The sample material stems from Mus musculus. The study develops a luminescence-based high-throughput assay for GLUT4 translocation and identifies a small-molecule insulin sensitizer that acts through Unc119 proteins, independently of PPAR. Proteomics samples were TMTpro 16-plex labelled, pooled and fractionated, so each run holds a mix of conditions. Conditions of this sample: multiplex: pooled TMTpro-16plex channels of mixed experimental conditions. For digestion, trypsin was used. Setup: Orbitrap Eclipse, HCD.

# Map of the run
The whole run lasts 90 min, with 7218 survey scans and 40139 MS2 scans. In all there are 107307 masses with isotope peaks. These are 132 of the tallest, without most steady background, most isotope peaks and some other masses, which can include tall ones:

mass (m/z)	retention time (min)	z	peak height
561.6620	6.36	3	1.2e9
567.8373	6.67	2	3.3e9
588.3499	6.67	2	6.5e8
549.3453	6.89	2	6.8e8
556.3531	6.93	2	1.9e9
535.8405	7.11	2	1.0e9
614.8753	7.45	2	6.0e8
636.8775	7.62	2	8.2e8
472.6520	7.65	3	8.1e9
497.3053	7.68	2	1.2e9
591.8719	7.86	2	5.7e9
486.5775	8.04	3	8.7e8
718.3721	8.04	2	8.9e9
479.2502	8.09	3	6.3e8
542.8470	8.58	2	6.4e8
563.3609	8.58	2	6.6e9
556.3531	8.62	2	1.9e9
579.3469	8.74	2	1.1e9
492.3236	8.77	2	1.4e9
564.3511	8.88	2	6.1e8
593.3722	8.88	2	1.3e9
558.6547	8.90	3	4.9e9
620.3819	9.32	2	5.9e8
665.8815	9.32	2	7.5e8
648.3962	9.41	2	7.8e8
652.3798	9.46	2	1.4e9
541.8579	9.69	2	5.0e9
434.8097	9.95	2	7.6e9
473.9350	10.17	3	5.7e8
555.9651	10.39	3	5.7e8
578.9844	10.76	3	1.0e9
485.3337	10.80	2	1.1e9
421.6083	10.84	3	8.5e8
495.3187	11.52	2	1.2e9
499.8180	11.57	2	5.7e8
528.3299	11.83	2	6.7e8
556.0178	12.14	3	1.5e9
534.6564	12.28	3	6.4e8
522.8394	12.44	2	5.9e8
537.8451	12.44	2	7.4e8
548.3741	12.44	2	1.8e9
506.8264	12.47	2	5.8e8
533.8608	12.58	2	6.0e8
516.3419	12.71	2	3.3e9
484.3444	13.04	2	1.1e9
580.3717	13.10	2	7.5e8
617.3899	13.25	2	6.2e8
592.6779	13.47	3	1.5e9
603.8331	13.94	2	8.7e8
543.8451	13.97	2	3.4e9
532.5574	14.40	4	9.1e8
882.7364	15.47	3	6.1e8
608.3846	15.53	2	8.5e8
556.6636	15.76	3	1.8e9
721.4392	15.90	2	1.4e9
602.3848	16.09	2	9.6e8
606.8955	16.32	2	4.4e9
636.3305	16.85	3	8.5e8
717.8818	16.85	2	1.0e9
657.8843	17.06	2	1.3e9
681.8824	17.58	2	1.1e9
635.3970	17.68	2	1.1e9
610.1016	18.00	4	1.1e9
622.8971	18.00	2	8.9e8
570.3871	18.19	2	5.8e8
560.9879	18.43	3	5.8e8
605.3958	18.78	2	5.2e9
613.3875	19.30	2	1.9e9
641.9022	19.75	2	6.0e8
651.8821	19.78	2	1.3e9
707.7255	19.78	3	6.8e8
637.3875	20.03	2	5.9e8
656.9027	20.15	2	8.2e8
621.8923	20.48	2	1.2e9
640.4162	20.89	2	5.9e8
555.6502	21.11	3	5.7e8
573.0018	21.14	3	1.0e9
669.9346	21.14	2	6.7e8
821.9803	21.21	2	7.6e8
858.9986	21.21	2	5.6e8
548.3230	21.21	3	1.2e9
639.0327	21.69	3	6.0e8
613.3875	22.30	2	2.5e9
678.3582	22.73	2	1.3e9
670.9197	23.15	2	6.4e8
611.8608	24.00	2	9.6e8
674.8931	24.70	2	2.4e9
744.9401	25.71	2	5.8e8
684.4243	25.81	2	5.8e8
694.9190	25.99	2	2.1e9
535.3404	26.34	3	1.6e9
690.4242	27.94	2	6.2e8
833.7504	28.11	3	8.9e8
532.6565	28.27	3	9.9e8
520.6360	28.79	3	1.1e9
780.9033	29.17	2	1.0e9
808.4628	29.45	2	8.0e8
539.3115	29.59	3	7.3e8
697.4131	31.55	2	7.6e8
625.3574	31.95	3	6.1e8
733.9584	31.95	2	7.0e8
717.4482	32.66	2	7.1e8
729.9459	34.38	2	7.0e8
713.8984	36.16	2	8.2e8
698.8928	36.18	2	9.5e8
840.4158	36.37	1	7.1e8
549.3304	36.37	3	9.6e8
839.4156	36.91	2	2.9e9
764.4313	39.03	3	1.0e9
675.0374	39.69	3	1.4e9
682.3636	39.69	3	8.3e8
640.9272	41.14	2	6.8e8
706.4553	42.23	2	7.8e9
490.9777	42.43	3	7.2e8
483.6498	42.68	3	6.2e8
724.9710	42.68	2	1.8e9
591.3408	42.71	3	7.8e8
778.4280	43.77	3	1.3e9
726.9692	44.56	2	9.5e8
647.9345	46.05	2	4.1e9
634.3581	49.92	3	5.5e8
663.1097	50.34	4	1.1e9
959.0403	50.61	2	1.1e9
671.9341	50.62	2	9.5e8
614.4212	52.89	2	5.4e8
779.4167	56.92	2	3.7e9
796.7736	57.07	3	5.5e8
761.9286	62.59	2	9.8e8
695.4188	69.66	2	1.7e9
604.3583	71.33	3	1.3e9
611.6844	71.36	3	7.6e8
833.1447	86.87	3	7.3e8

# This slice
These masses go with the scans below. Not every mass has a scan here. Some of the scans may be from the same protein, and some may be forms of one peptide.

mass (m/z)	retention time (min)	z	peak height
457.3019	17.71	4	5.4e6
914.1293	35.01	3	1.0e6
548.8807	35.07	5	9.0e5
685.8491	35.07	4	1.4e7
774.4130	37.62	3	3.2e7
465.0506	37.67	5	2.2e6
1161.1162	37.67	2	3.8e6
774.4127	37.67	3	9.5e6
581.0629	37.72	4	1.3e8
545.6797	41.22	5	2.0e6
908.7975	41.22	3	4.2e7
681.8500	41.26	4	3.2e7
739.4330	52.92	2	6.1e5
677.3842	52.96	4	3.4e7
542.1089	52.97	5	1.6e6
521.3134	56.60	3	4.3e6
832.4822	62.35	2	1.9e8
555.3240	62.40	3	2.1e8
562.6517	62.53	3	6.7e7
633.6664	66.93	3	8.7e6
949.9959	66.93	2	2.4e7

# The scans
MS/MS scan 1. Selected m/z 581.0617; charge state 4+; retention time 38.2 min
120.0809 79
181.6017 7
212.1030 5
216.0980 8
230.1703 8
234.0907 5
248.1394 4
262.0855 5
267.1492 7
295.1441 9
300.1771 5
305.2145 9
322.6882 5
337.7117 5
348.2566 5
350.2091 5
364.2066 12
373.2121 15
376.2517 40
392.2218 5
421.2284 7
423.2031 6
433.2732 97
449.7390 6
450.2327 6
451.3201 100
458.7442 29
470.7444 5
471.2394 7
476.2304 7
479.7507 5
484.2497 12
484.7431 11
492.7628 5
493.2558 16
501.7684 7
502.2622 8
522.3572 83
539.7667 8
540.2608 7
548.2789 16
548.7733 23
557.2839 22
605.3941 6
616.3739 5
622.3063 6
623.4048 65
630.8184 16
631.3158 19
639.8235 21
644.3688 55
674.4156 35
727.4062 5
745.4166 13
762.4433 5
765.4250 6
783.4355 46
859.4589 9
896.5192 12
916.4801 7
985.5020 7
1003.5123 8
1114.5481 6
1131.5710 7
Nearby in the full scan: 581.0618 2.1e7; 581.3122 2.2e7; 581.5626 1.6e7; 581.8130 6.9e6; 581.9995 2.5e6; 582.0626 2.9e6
Assignment: [TMTpro]-AGPNTNGSQFFIC[Carbamidomethyl]TAK[TMTpro] [firm, 99%]
Source protein: Peptidyl-prolyl cis-trans isomerase A (Ppia, P17742)
Peak labels: y1+ 451.3201, y2+ 522.3572, y3+ 623.4048, y4+ 783.4355, y4++ 392.2218, y5+ 896.5192, b1+ 376.2517, b2+ 433.2732, b4+ 644.3688, b5+ 745.4166, b6+ 859.4589, b7+ 916.4801, b8+ 1003.5123, b9+ 1131.5710, y3-H2O+ 605.3941, y4-H2O+ 765.4250, b5-H2O+ 727.4062, b8-H2O+ 985.5020, b9-NH3+ 1114.5481, a1+ 348.2566, a4+ 616.3739, int PN 212.1030, int NT 216.0980, int C[Carbamidomethyl]T-CO 234.0907, int C[Carbamidomethyl]T 262.0855, int FF-CO 267.1492, int FF 295.1441, int QFF 423.2031, Imm-F 120.0809, intact tag 305.2145

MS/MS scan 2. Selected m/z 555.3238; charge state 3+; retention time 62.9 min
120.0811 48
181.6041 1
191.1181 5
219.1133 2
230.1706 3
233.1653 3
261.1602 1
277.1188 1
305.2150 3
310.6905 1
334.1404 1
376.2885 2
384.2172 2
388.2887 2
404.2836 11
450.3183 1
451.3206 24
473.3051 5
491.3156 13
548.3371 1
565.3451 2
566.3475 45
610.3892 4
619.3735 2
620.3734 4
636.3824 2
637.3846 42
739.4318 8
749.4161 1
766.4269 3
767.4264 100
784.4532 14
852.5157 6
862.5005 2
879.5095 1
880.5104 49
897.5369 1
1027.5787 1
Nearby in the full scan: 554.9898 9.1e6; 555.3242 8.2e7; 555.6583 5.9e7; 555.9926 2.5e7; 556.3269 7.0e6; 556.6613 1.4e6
Assignment: [TMTpro]-VSFELFADK[TMTpro] [firm, 99%]
Source protein: Peptidyl-prolyl cis-trans isomerase A (Ppia, P17742)
Peak labels: y1+ 451.3206, y2+ 566.3475, y3+ 637.3846, y4+ 784.4532, y5+ 897.5369, b1+ 404.2836, b2+ 491.3156, b4+ 767.4264, b5+ 880.5104, b6+ 1027.5787, y2-H2O+ 548.3371, y3-H2O+ 619.3735, y4-NH3++ 384.2172, b2-H2O+ 473.3051, b3-H2O+ 620.3734, b4-H2O+ 749.4161, b5-H2O+ 862.5005, a1+ 376.2885, a3+ 610.3892, a4+ 739.4318, a5+ 852.5157, int FA-CO 191.1181, int FA 219.1133, int LF-CO 233.1653, int LF 261.1602, int FE 277.1188, int FAD 334.1404, Imm-F 120.0811, intact tag 305.2150

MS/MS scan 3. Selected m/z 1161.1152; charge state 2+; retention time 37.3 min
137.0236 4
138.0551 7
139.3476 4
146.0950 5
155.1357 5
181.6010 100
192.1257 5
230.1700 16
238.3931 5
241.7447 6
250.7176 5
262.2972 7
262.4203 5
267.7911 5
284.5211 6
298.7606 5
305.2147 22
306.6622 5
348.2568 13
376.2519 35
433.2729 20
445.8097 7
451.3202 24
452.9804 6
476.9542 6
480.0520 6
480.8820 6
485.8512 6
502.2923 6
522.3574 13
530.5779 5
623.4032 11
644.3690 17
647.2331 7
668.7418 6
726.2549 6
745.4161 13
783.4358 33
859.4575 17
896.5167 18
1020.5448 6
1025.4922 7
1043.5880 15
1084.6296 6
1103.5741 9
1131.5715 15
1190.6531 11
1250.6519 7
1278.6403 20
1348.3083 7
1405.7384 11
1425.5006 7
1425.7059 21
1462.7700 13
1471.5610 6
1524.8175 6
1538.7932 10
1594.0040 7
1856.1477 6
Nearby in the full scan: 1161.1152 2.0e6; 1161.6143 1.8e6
Same neutral mass as scan 1, in a different charge state. Shared peaks include that scan's b5+, b6+, b9+, y1+, y2+, y3+, y4+ and y5+.
Assignment: [TMTpro]-AGPNTNGSQFFIC[Carbamidomethyl]TAK[TMTpro] [firm, 99%]
Source protein: Peptidyl-prolyl cis-trans isomerase A (Ppia, P17742)
Peak labels: y1+ 451.3202, y2+ 522.3574, y3+ 623.4032, y4+ 783.4358, y5+ 896.5167, y6+ 1043.5880, y7+ 1190.6531, y9+ 1405.7384, y10+ 1462.7700, b1+ 376.2519, b2+ 433.2729, b4+ 644.3690, b5+ 745.4161, b6+ 859.4575, b9+ 1131.5715, b10+ 1278.6403, b11+ 1425.7059, b12+ 1538.7932, a1+ 348.2568, a9+ 1103.5741, a10+ 1250.6519, intact tag 305.2147

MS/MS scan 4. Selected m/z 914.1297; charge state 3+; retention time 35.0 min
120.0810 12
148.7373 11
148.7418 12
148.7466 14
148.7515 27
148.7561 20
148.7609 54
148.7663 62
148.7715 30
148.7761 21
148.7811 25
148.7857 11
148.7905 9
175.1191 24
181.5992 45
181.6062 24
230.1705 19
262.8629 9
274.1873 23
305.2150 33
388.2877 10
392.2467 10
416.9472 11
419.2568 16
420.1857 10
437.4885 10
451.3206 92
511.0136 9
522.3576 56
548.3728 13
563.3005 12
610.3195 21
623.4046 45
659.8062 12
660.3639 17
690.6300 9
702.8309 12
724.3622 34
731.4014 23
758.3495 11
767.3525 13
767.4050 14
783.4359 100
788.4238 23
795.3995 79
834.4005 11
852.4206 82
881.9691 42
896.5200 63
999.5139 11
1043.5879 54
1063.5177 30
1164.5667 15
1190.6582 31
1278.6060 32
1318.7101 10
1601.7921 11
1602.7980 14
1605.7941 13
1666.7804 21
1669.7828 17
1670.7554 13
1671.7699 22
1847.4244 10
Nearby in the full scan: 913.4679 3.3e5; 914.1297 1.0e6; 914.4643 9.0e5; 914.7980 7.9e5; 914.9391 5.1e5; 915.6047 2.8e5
Compared with scan 1, the neutral mass is about 419.15 Da heavier. Recurring here: scan 1's y1+, y2+, y3+, y4+ and y5+. Shifted by that mass: scan 1's b1+ to 795.3995 (b5+ here), b2+ to 852.4206 (b6+ here), b4+ to 1063.5177 (b8+ here), b5+ to 1164.5667 (b9+ here), b6+ to 1278.6060 (b10+ here).
Assignment: [TMTpro]-SM[Oxidation]ANAGPNTNGSQFFIC[Carbamidomethyl]TAK[TMTpro] [firm, 99%]
Source protein: Peptidyl-prolyl cis-trans isomerase A (Ppia, P17742)
Peak labels: y1+ 451.3206, y2+ 522.3576, y3+ 623.4046, y4+ 783.4359, y5+ 896.5200, y6+ 1043.5879, y7+ 1190.6582, y8+ 1318.7101, b1+ 392.2467, b3+ 610.3195, b4+ 724.3622, b5+ 795.3995, b6+ 852.4206, b8+ 1063.5177, b9+ 1164.5667, b10+ 1278.6060, b4-CH4SO+ 660.3639, b5-CH4SO+ 731.4014, b6-CH4SO+ 788.4238, b8-CH4SO+ 999.5139, a5+ 767.4050, int GSQF 420.1857, Imm-F 120.0810, intact tag 305.2150

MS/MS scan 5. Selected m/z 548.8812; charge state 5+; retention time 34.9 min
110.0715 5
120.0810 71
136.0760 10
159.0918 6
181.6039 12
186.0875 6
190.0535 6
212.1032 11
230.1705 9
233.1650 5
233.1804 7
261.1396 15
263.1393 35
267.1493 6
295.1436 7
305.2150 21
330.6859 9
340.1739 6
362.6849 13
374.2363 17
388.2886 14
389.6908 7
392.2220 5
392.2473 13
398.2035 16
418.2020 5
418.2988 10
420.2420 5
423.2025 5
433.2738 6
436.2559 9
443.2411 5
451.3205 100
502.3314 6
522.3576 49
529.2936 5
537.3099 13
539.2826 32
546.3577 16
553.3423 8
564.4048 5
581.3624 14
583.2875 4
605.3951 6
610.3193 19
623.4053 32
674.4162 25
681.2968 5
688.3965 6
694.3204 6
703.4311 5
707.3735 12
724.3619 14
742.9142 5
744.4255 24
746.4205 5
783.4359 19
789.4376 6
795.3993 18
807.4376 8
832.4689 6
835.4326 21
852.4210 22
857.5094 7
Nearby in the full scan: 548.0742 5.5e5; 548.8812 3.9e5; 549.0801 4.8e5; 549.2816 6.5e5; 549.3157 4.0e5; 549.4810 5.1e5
The same neutral mass as scan 4, at another charge and at about the same time. The peaks in common include that scan's b3+, b4+, b5+, b6+, y1+, y2+, y3+ and y4+.
Assignment: [TMTpro]-SM[Oxidation]ANAGPNTNGSQFFIC[Carbamidomethyl]TAK[TMTpro] [firm, 99%]
Source protein: Peptidyl-prolyl cis-trans isomerase A (Ppia, P17742)
Peak labels: y1+ 451.3205, y2+ 522.3576, y3+ 623.4053, y4+ 783.4359, y4++ 392.2220, b1+ 392.2473, b2+ 539.2826, b3+ 610.3193, b4+ 724.3619, b5+ 795.3993, b6+ 852.4210, y3-H2O+ 605.3951, int AN 186.0875, int PN 212.1032, int FF-CO 267.1493, int FF 295.1436, int QFF 423.2025, Imm-F 120.0810, intact tag 305.2150

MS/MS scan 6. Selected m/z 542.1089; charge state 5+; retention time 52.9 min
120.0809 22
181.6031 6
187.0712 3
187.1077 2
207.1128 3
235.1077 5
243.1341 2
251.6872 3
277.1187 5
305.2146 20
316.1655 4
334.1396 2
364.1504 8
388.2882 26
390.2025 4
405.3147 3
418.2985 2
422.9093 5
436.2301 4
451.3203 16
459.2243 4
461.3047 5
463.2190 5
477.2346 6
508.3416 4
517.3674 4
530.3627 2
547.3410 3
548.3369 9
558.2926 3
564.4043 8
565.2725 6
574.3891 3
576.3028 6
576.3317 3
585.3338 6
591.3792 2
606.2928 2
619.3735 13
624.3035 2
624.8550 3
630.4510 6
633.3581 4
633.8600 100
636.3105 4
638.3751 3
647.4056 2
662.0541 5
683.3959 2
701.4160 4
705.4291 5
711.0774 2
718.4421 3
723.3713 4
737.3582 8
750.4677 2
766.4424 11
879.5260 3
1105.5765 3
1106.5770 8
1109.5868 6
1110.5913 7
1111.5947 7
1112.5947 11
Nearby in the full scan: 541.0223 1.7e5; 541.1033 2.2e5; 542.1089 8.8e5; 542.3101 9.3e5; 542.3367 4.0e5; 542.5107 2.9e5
Assignment: VSFELFADK[TMTpro]VPK[TMTpro]TAENFR [firm, 99%]
Source protein: Peptidyl-prolyl cis-trans isomerase A (Ppia, P17742)
Peak labels: y3+ 436.2301, y4+ 565.2725, y5+ 636.3105, y6+ 737.3582, y7++ 585.3338, y8++ 633.8600, y8+++ 422.9093, y9++ 683.3959, y11+++ 638.3751, y12+++ 662.0541, y13+++ 711.0774, b2+ 187.1077, b4+ 463.2190, b5+ 576.3028, b6+ 723.3713, y7-H2O++ 576.3317, y8-H2O++ 624.8550, b3-H2O+ 316.1655, b5-H2O+ 558.2926, int AD 187.0712, int SF-CO 207.1128, int SF 235.1077, int EL 243.1341, int FE 277.1187, int FAD 334.1396, int SFE 364.1504, int FEL 390.2025, int SFEL 477.2346, int PK[TMTpro] 530.3627, int DK[TMTpro] 548.3369, int ADK[TMTpro] 619.3735, int DK[TMTpro]V 647.4056, int ADK[TMTpro]V 718.4421, int FADK[TMTpro] 766.4424, Imm-F 120.0809, intact tag 305.2146

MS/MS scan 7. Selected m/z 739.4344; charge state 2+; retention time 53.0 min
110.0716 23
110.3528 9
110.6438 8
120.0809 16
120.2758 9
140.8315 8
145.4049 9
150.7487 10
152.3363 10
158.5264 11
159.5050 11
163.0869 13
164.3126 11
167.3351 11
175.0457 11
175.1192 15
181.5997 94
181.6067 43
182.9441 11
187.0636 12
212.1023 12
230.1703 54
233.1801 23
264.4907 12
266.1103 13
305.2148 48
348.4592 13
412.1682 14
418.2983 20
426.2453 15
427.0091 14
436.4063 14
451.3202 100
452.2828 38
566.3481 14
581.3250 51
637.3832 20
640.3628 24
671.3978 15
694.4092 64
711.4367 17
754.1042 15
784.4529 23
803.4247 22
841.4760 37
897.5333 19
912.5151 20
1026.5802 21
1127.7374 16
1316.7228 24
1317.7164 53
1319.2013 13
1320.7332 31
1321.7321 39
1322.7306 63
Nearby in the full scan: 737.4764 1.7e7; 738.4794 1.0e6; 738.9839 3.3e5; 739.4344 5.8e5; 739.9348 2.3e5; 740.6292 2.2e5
Against scan 2, this peptide measures about 186.10 Da lighter. The peaks in common include scan 2's y1+, y2+, y3+, y4+ and y5+. Shifted by that mass: scan 2's b4+ to 581.3250 (b2+ here), b5+ to 694.4092 (b3+ here), b6+ to 841.4760 (b4+ here).
Assignment: [TMTpro]-FELFADK[TMTpro] [firm, 99%]
Source protein: Peptidyl-prolyl cis-trans isomerase A (Ppia, P17742)
Peak labels: y1+ 451.3202, y2+ 566.3481, y3+ 637.3832, y4+ 784.4529, y5+ 897.5333, y6+ 1026.5802, b1+ 452.2828, b2+ 581.3250, b3+ 694.4092, b4+ 841.4760, b5+ 912.5151, Imm-F 120.0809, intact tag 305.2148

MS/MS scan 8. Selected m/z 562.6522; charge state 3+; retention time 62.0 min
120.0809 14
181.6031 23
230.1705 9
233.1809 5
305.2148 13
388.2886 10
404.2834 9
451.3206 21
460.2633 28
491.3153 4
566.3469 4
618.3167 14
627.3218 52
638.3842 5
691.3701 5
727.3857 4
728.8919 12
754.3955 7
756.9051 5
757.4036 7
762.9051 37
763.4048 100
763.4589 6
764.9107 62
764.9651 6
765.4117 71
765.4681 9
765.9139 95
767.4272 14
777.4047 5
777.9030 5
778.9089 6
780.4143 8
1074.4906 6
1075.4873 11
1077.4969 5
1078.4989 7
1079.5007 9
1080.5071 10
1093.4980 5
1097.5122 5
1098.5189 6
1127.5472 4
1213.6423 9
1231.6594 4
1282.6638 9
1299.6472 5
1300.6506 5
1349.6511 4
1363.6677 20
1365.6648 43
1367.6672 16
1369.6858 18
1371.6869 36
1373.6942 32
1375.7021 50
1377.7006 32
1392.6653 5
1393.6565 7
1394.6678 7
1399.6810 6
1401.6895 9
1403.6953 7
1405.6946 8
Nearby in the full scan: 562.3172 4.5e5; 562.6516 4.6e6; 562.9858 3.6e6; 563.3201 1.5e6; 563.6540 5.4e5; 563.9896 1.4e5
Assignment: [TMTpro]-VSFELFADK[TMTpro] and a sodium ion in place of a proton (+21.982 Da), position not fixed by the fragments [speculative, 30%]
Source protein: Peptidyl-prolyl cis-trans isomerase A (Ppia, P17742), if the peptide is right
Peak labels: y1+ 451.3206, y5++ 460.2633, y8+ 1282.6638, b1+ 404.2834, b2+ 491.3153, b3+ 638.3842, b4+ 767.4272, Imm-F 120.0809, intact tag 305.2148

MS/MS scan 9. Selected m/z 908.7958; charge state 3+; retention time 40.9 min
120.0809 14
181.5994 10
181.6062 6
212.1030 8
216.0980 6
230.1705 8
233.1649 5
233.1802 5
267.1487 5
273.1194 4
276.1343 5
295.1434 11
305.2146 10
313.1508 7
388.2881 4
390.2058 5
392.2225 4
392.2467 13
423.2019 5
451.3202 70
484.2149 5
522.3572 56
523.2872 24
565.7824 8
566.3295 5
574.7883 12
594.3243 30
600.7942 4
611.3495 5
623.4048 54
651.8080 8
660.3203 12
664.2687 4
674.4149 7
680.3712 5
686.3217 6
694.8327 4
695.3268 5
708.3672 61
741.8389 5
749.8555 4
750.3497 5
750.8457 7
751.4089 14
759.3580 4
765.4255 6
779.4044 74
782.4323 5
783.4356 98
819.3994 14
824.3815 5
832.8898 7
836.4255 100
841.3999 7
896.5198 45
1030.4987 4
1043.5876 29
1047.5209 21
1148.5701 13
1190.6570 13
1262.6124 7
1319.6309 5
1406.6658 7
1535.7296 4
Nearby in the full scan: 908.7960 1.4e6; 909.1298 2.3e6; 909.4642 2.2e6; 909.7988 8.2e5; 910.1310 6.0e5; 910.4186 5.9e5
Compared with scan 4, this peptide measures about 16.00 Da lighter. Recurring here: that scan's b1+, y1+, y2+, y3+, y4+, y5+, y6+ and y7+. Shifted by that mass: scan 4's b3+ to 594.3243, b4+ to 708.3672, b5+ to 779.4044, b6+ to 836.4255, b8+ to 1047.5209.
Assignment: [TMTpro]-SMANAGPNTNGSQFFIC[Carbamidomethyl]TAK[TMTpro] [firm, 99%]
Source protein: Peptidyl-prolyl cis-trans isomerase A (Ppia, P17742)
Peak labels: y1+ 451.3202, y2+ 522.3572, y3+ 623.4048, y4+ 783.4356, y4++ 392.2225, y5+ 896.5198, y6+ 1043.5876, y7+ 1190.6570, b1+ 392.2467, b2+ 523.2872, b3+ 594.3243, b4+ 708.3672, b5+ 779.4044, b6+ 836.4255, b8+ 1047.5209, b9+ 1148.5701, b10+ 1262.6124, b11+ 1319.6309, b12+ 1406.6658, y4-H2O+ 765.4255, b6-NH3+ 819.3994, b8-NH3+ 1030.4987, a3+ 566.3295, a4+ 680.3712, a5+ 751.4089, int PN 212.1030, int NT 216.0980, int FF-CO 267.1487, int TNG 273.1194, int QF 276.1343, int FF 295.1434, int PNT 313.1508, int QFF 423.2019, int PNTNG 484.2149, Imm-F 120.0809, intact tag 305.2146

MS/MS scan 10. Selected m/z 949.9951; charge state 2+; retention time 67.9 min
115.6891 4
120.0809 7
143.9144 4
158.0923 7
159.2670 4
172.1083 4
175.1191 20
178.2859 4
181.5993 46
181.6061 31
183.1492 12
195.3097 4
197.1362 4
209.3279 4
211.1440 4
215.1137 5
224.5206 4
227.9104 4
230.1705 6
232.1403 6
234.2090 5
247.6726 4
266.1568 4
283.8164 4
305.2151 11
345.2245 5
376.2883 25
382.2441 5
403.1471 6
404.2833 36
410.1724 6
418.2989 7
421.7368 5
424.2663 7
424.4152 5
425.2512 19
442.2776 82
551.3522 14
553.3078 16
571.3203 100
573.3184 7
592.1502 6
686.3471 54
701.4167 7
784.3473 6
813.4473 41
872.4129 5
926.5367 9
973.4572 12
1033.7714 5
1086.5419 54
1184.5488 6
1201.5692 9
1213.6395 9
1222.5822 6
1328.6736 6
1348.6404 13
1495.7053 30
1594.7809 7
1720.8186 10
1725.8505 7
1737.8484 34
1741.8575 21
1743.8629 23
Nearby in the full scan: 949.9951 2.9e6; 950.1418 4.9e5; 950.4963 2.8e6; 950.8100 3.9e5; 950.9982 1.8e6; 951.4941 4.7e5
Assignment: [TMTpro]-VFFDITADDEPLGR [firm, 99%]
Source protein: Peptidyl-prolyl cis-trans isomerase A (Ppia, P17742)
Peak labels: y1+ 175.1191, y2+ 232.1403, y3+ 345.2245, y4+ 442.2776, y5+ 571.3203, y6+ 686.3471, y8+ 872.4129, y9+ 973.4572, y10+ 1086.5419, y11+ 1201.5692, y12+ 1348.6404, y13+ 1495.7053, b1+ 404.2833, b2+ 551.3522, b4+ 813.4473, b5+ 926.5367, b8+ 1213.6395, b9+ 1328.6736, y1-NH3+ 158.0923, y2-NH3+ 215.1137, y4-H2O+ 424.2663, y4-NH3+ 425.2512, y5-H2O+ 553.3078, y7-NH3+ 784.3473, y11-NH3+ 1184.5488, a1+ 376.2883, int PL-CO 183.1492, int PL 211.1440, int TADD 403.1471, int FFD 410.1724, Imm-F 120.0809, intact tag 305.2151

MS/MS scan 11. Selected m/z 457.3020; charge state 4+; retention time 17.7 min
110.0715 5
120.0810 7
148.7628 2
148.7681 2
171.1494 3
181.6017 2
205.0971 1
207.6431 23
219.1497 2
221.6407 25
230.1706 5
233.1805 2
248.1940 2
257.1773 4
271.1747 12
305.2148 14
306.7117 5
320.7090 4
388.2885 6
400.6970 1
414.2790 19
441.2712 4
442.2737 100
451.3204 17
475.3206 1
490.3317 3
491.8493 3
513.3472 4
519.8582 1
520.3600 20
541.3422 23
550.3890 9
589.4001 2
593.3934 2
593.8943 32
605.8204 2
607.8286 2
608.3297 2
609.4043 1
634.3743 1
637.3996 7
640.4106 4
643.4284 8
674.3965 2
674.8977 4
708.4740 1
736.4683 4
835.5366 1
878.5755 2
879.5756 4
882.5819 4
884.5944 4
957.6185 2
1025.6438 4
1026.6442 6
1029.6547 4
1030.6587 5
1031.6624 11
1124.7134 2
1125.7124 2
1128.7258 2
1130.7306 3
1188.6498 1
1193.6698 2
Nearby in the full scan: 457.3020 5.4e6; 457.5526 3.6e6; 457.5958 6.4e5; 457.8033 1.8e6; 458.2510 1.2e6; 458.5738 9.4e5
Assignment: [TMTpro]-HVVFGK[TMTpro]VK[TMTpro] [firm, 99%]
Source protein: Peptidyl-prolyl cis-trans isomerase A (Ppia, P17742)
Peak labels: y1+ 451.3204, y2+ 550.3890, y3++ 491.8493, y4++ 520.3600, y5++ 593.8943, y6++ 643.4284, b1+ 442.2737, b1++ 221.6407, b2+ 541.3422, b2++ 271.1747, b3+ 640.4106, b3++ 320.7090, a1+ 414.2790, a2+ 513.3472, precursor+++ 609.4043, int FG 205.0971, int GK[TMTpro] 490.3317, int GK[TMTpro]V 589.4001, int FGK[TMTpro] 637.3996, int VFGK[TMTpro] 736.4683, Imm-H 110.0715, Imm-F 120.0810, intact tag 305.2148

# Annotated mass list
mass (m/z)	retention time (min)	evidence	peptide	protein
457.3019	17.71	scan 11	[TMTpro]-HVVFGK[TMTpro]VK[TMTpro]	Ppia
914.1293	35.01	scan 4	[TMTpro]-SM[Oxidation]ANAGPNTNGSQFFIC[Carbamidomethyl]TAK[TMTpro]	Ppia
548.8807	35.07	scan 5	[TMTpro]-SM[Oxidation]ANAGPNTNGSQFFIC[Carbamidomethyl]TAK[TMTpro]	Ppia
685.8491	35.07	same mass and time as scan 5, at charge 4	[TMTpro]-SM[Oxidation]ANAGPNTNGSQFFIC[Carbamidomethyl]TAK[TMTpro]	Ppia
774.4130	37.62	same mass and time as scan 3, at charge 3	[TMTpro]-AGPNTNGSQFFIC[Carbamidomethyl]TAK[TMTpro]	Ppia
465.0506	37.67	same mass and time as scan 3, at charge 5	[TMTpro]-AGPNTNGSQFFIC[Carbamidomethyl]TAK[TMTpro]	Ppia
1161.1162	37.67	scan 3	[TMTpro]-AGPNTNGSQFFIC[Carbamidomethyl]TAK[TMTpro]	Ppia
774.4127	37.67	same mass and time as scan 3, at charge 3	[TMTpro]-AGPNTNGSQFFIC[Carbamidomethyl]TAK[TMTpro]	Ppia
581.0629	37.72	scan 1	[TMTpro]-AGPNTNGSQFFIC[Carbamidomethyl]TAK[TMTpro]	Ppia
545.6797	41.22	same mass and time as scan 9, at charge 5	[TMTpro]-SMANAGPNTNGSQFFIC[Carbamidomethyl]TAK[TMTpro]	Ppia
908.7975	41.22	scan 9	[TMTpro]-SMANAGPNTNGSQFFIC[Carbamidomethyl]TAK[TMTpro]	Ppia
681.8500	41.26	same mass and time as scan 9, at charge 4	[TMTpro]-SMANAGPNTNGSQFFIC[Carbamidomethyl]TAK[TMTpro]	Ppia
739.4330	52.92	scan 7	[TMTpro]-FELFADK[TMTpro]	Ppia
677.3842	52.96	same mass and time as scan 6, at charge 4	VSFELFADK[TMTpro]VPK[TMTpro]TAENFR	Ppia
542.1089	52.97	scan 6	VSFELFADK[TMTpro]VPK[TMTpro]TAENFR	Ppia
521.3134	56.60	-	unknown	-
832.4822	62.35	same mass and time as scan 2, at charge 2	[TMTpro]-VSFELFADK[TMTpro]	Ppia
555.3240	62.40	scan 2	[TMTpro]-VSFELFADK[TMTpro]	Ppia
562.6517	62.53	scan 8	[TMTpro]-VSFELFADK[TMTpro] + a sodium ion in place of a proton (+21.982 Da) (site open) (only a guess)	Ppia, if the peptide is right
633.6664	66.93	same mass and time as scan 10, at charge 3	[TMTpro]-VFFDITADDEPLGR	Ppia
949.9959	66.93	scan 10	[TMTpro]-VFFDITADDEPLGR	Ppia

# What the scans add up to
- Scans 1, 2, 3, 4, 5, 6, 7, 9, 10 and 11: 7 peptides of Peptidyl-prolyl cis-trans isomerase A (Ppia, P17742). These scans cover residues 6-37, 99-118 and 126-133 of its 164 residues. Scan 8 may belong here too.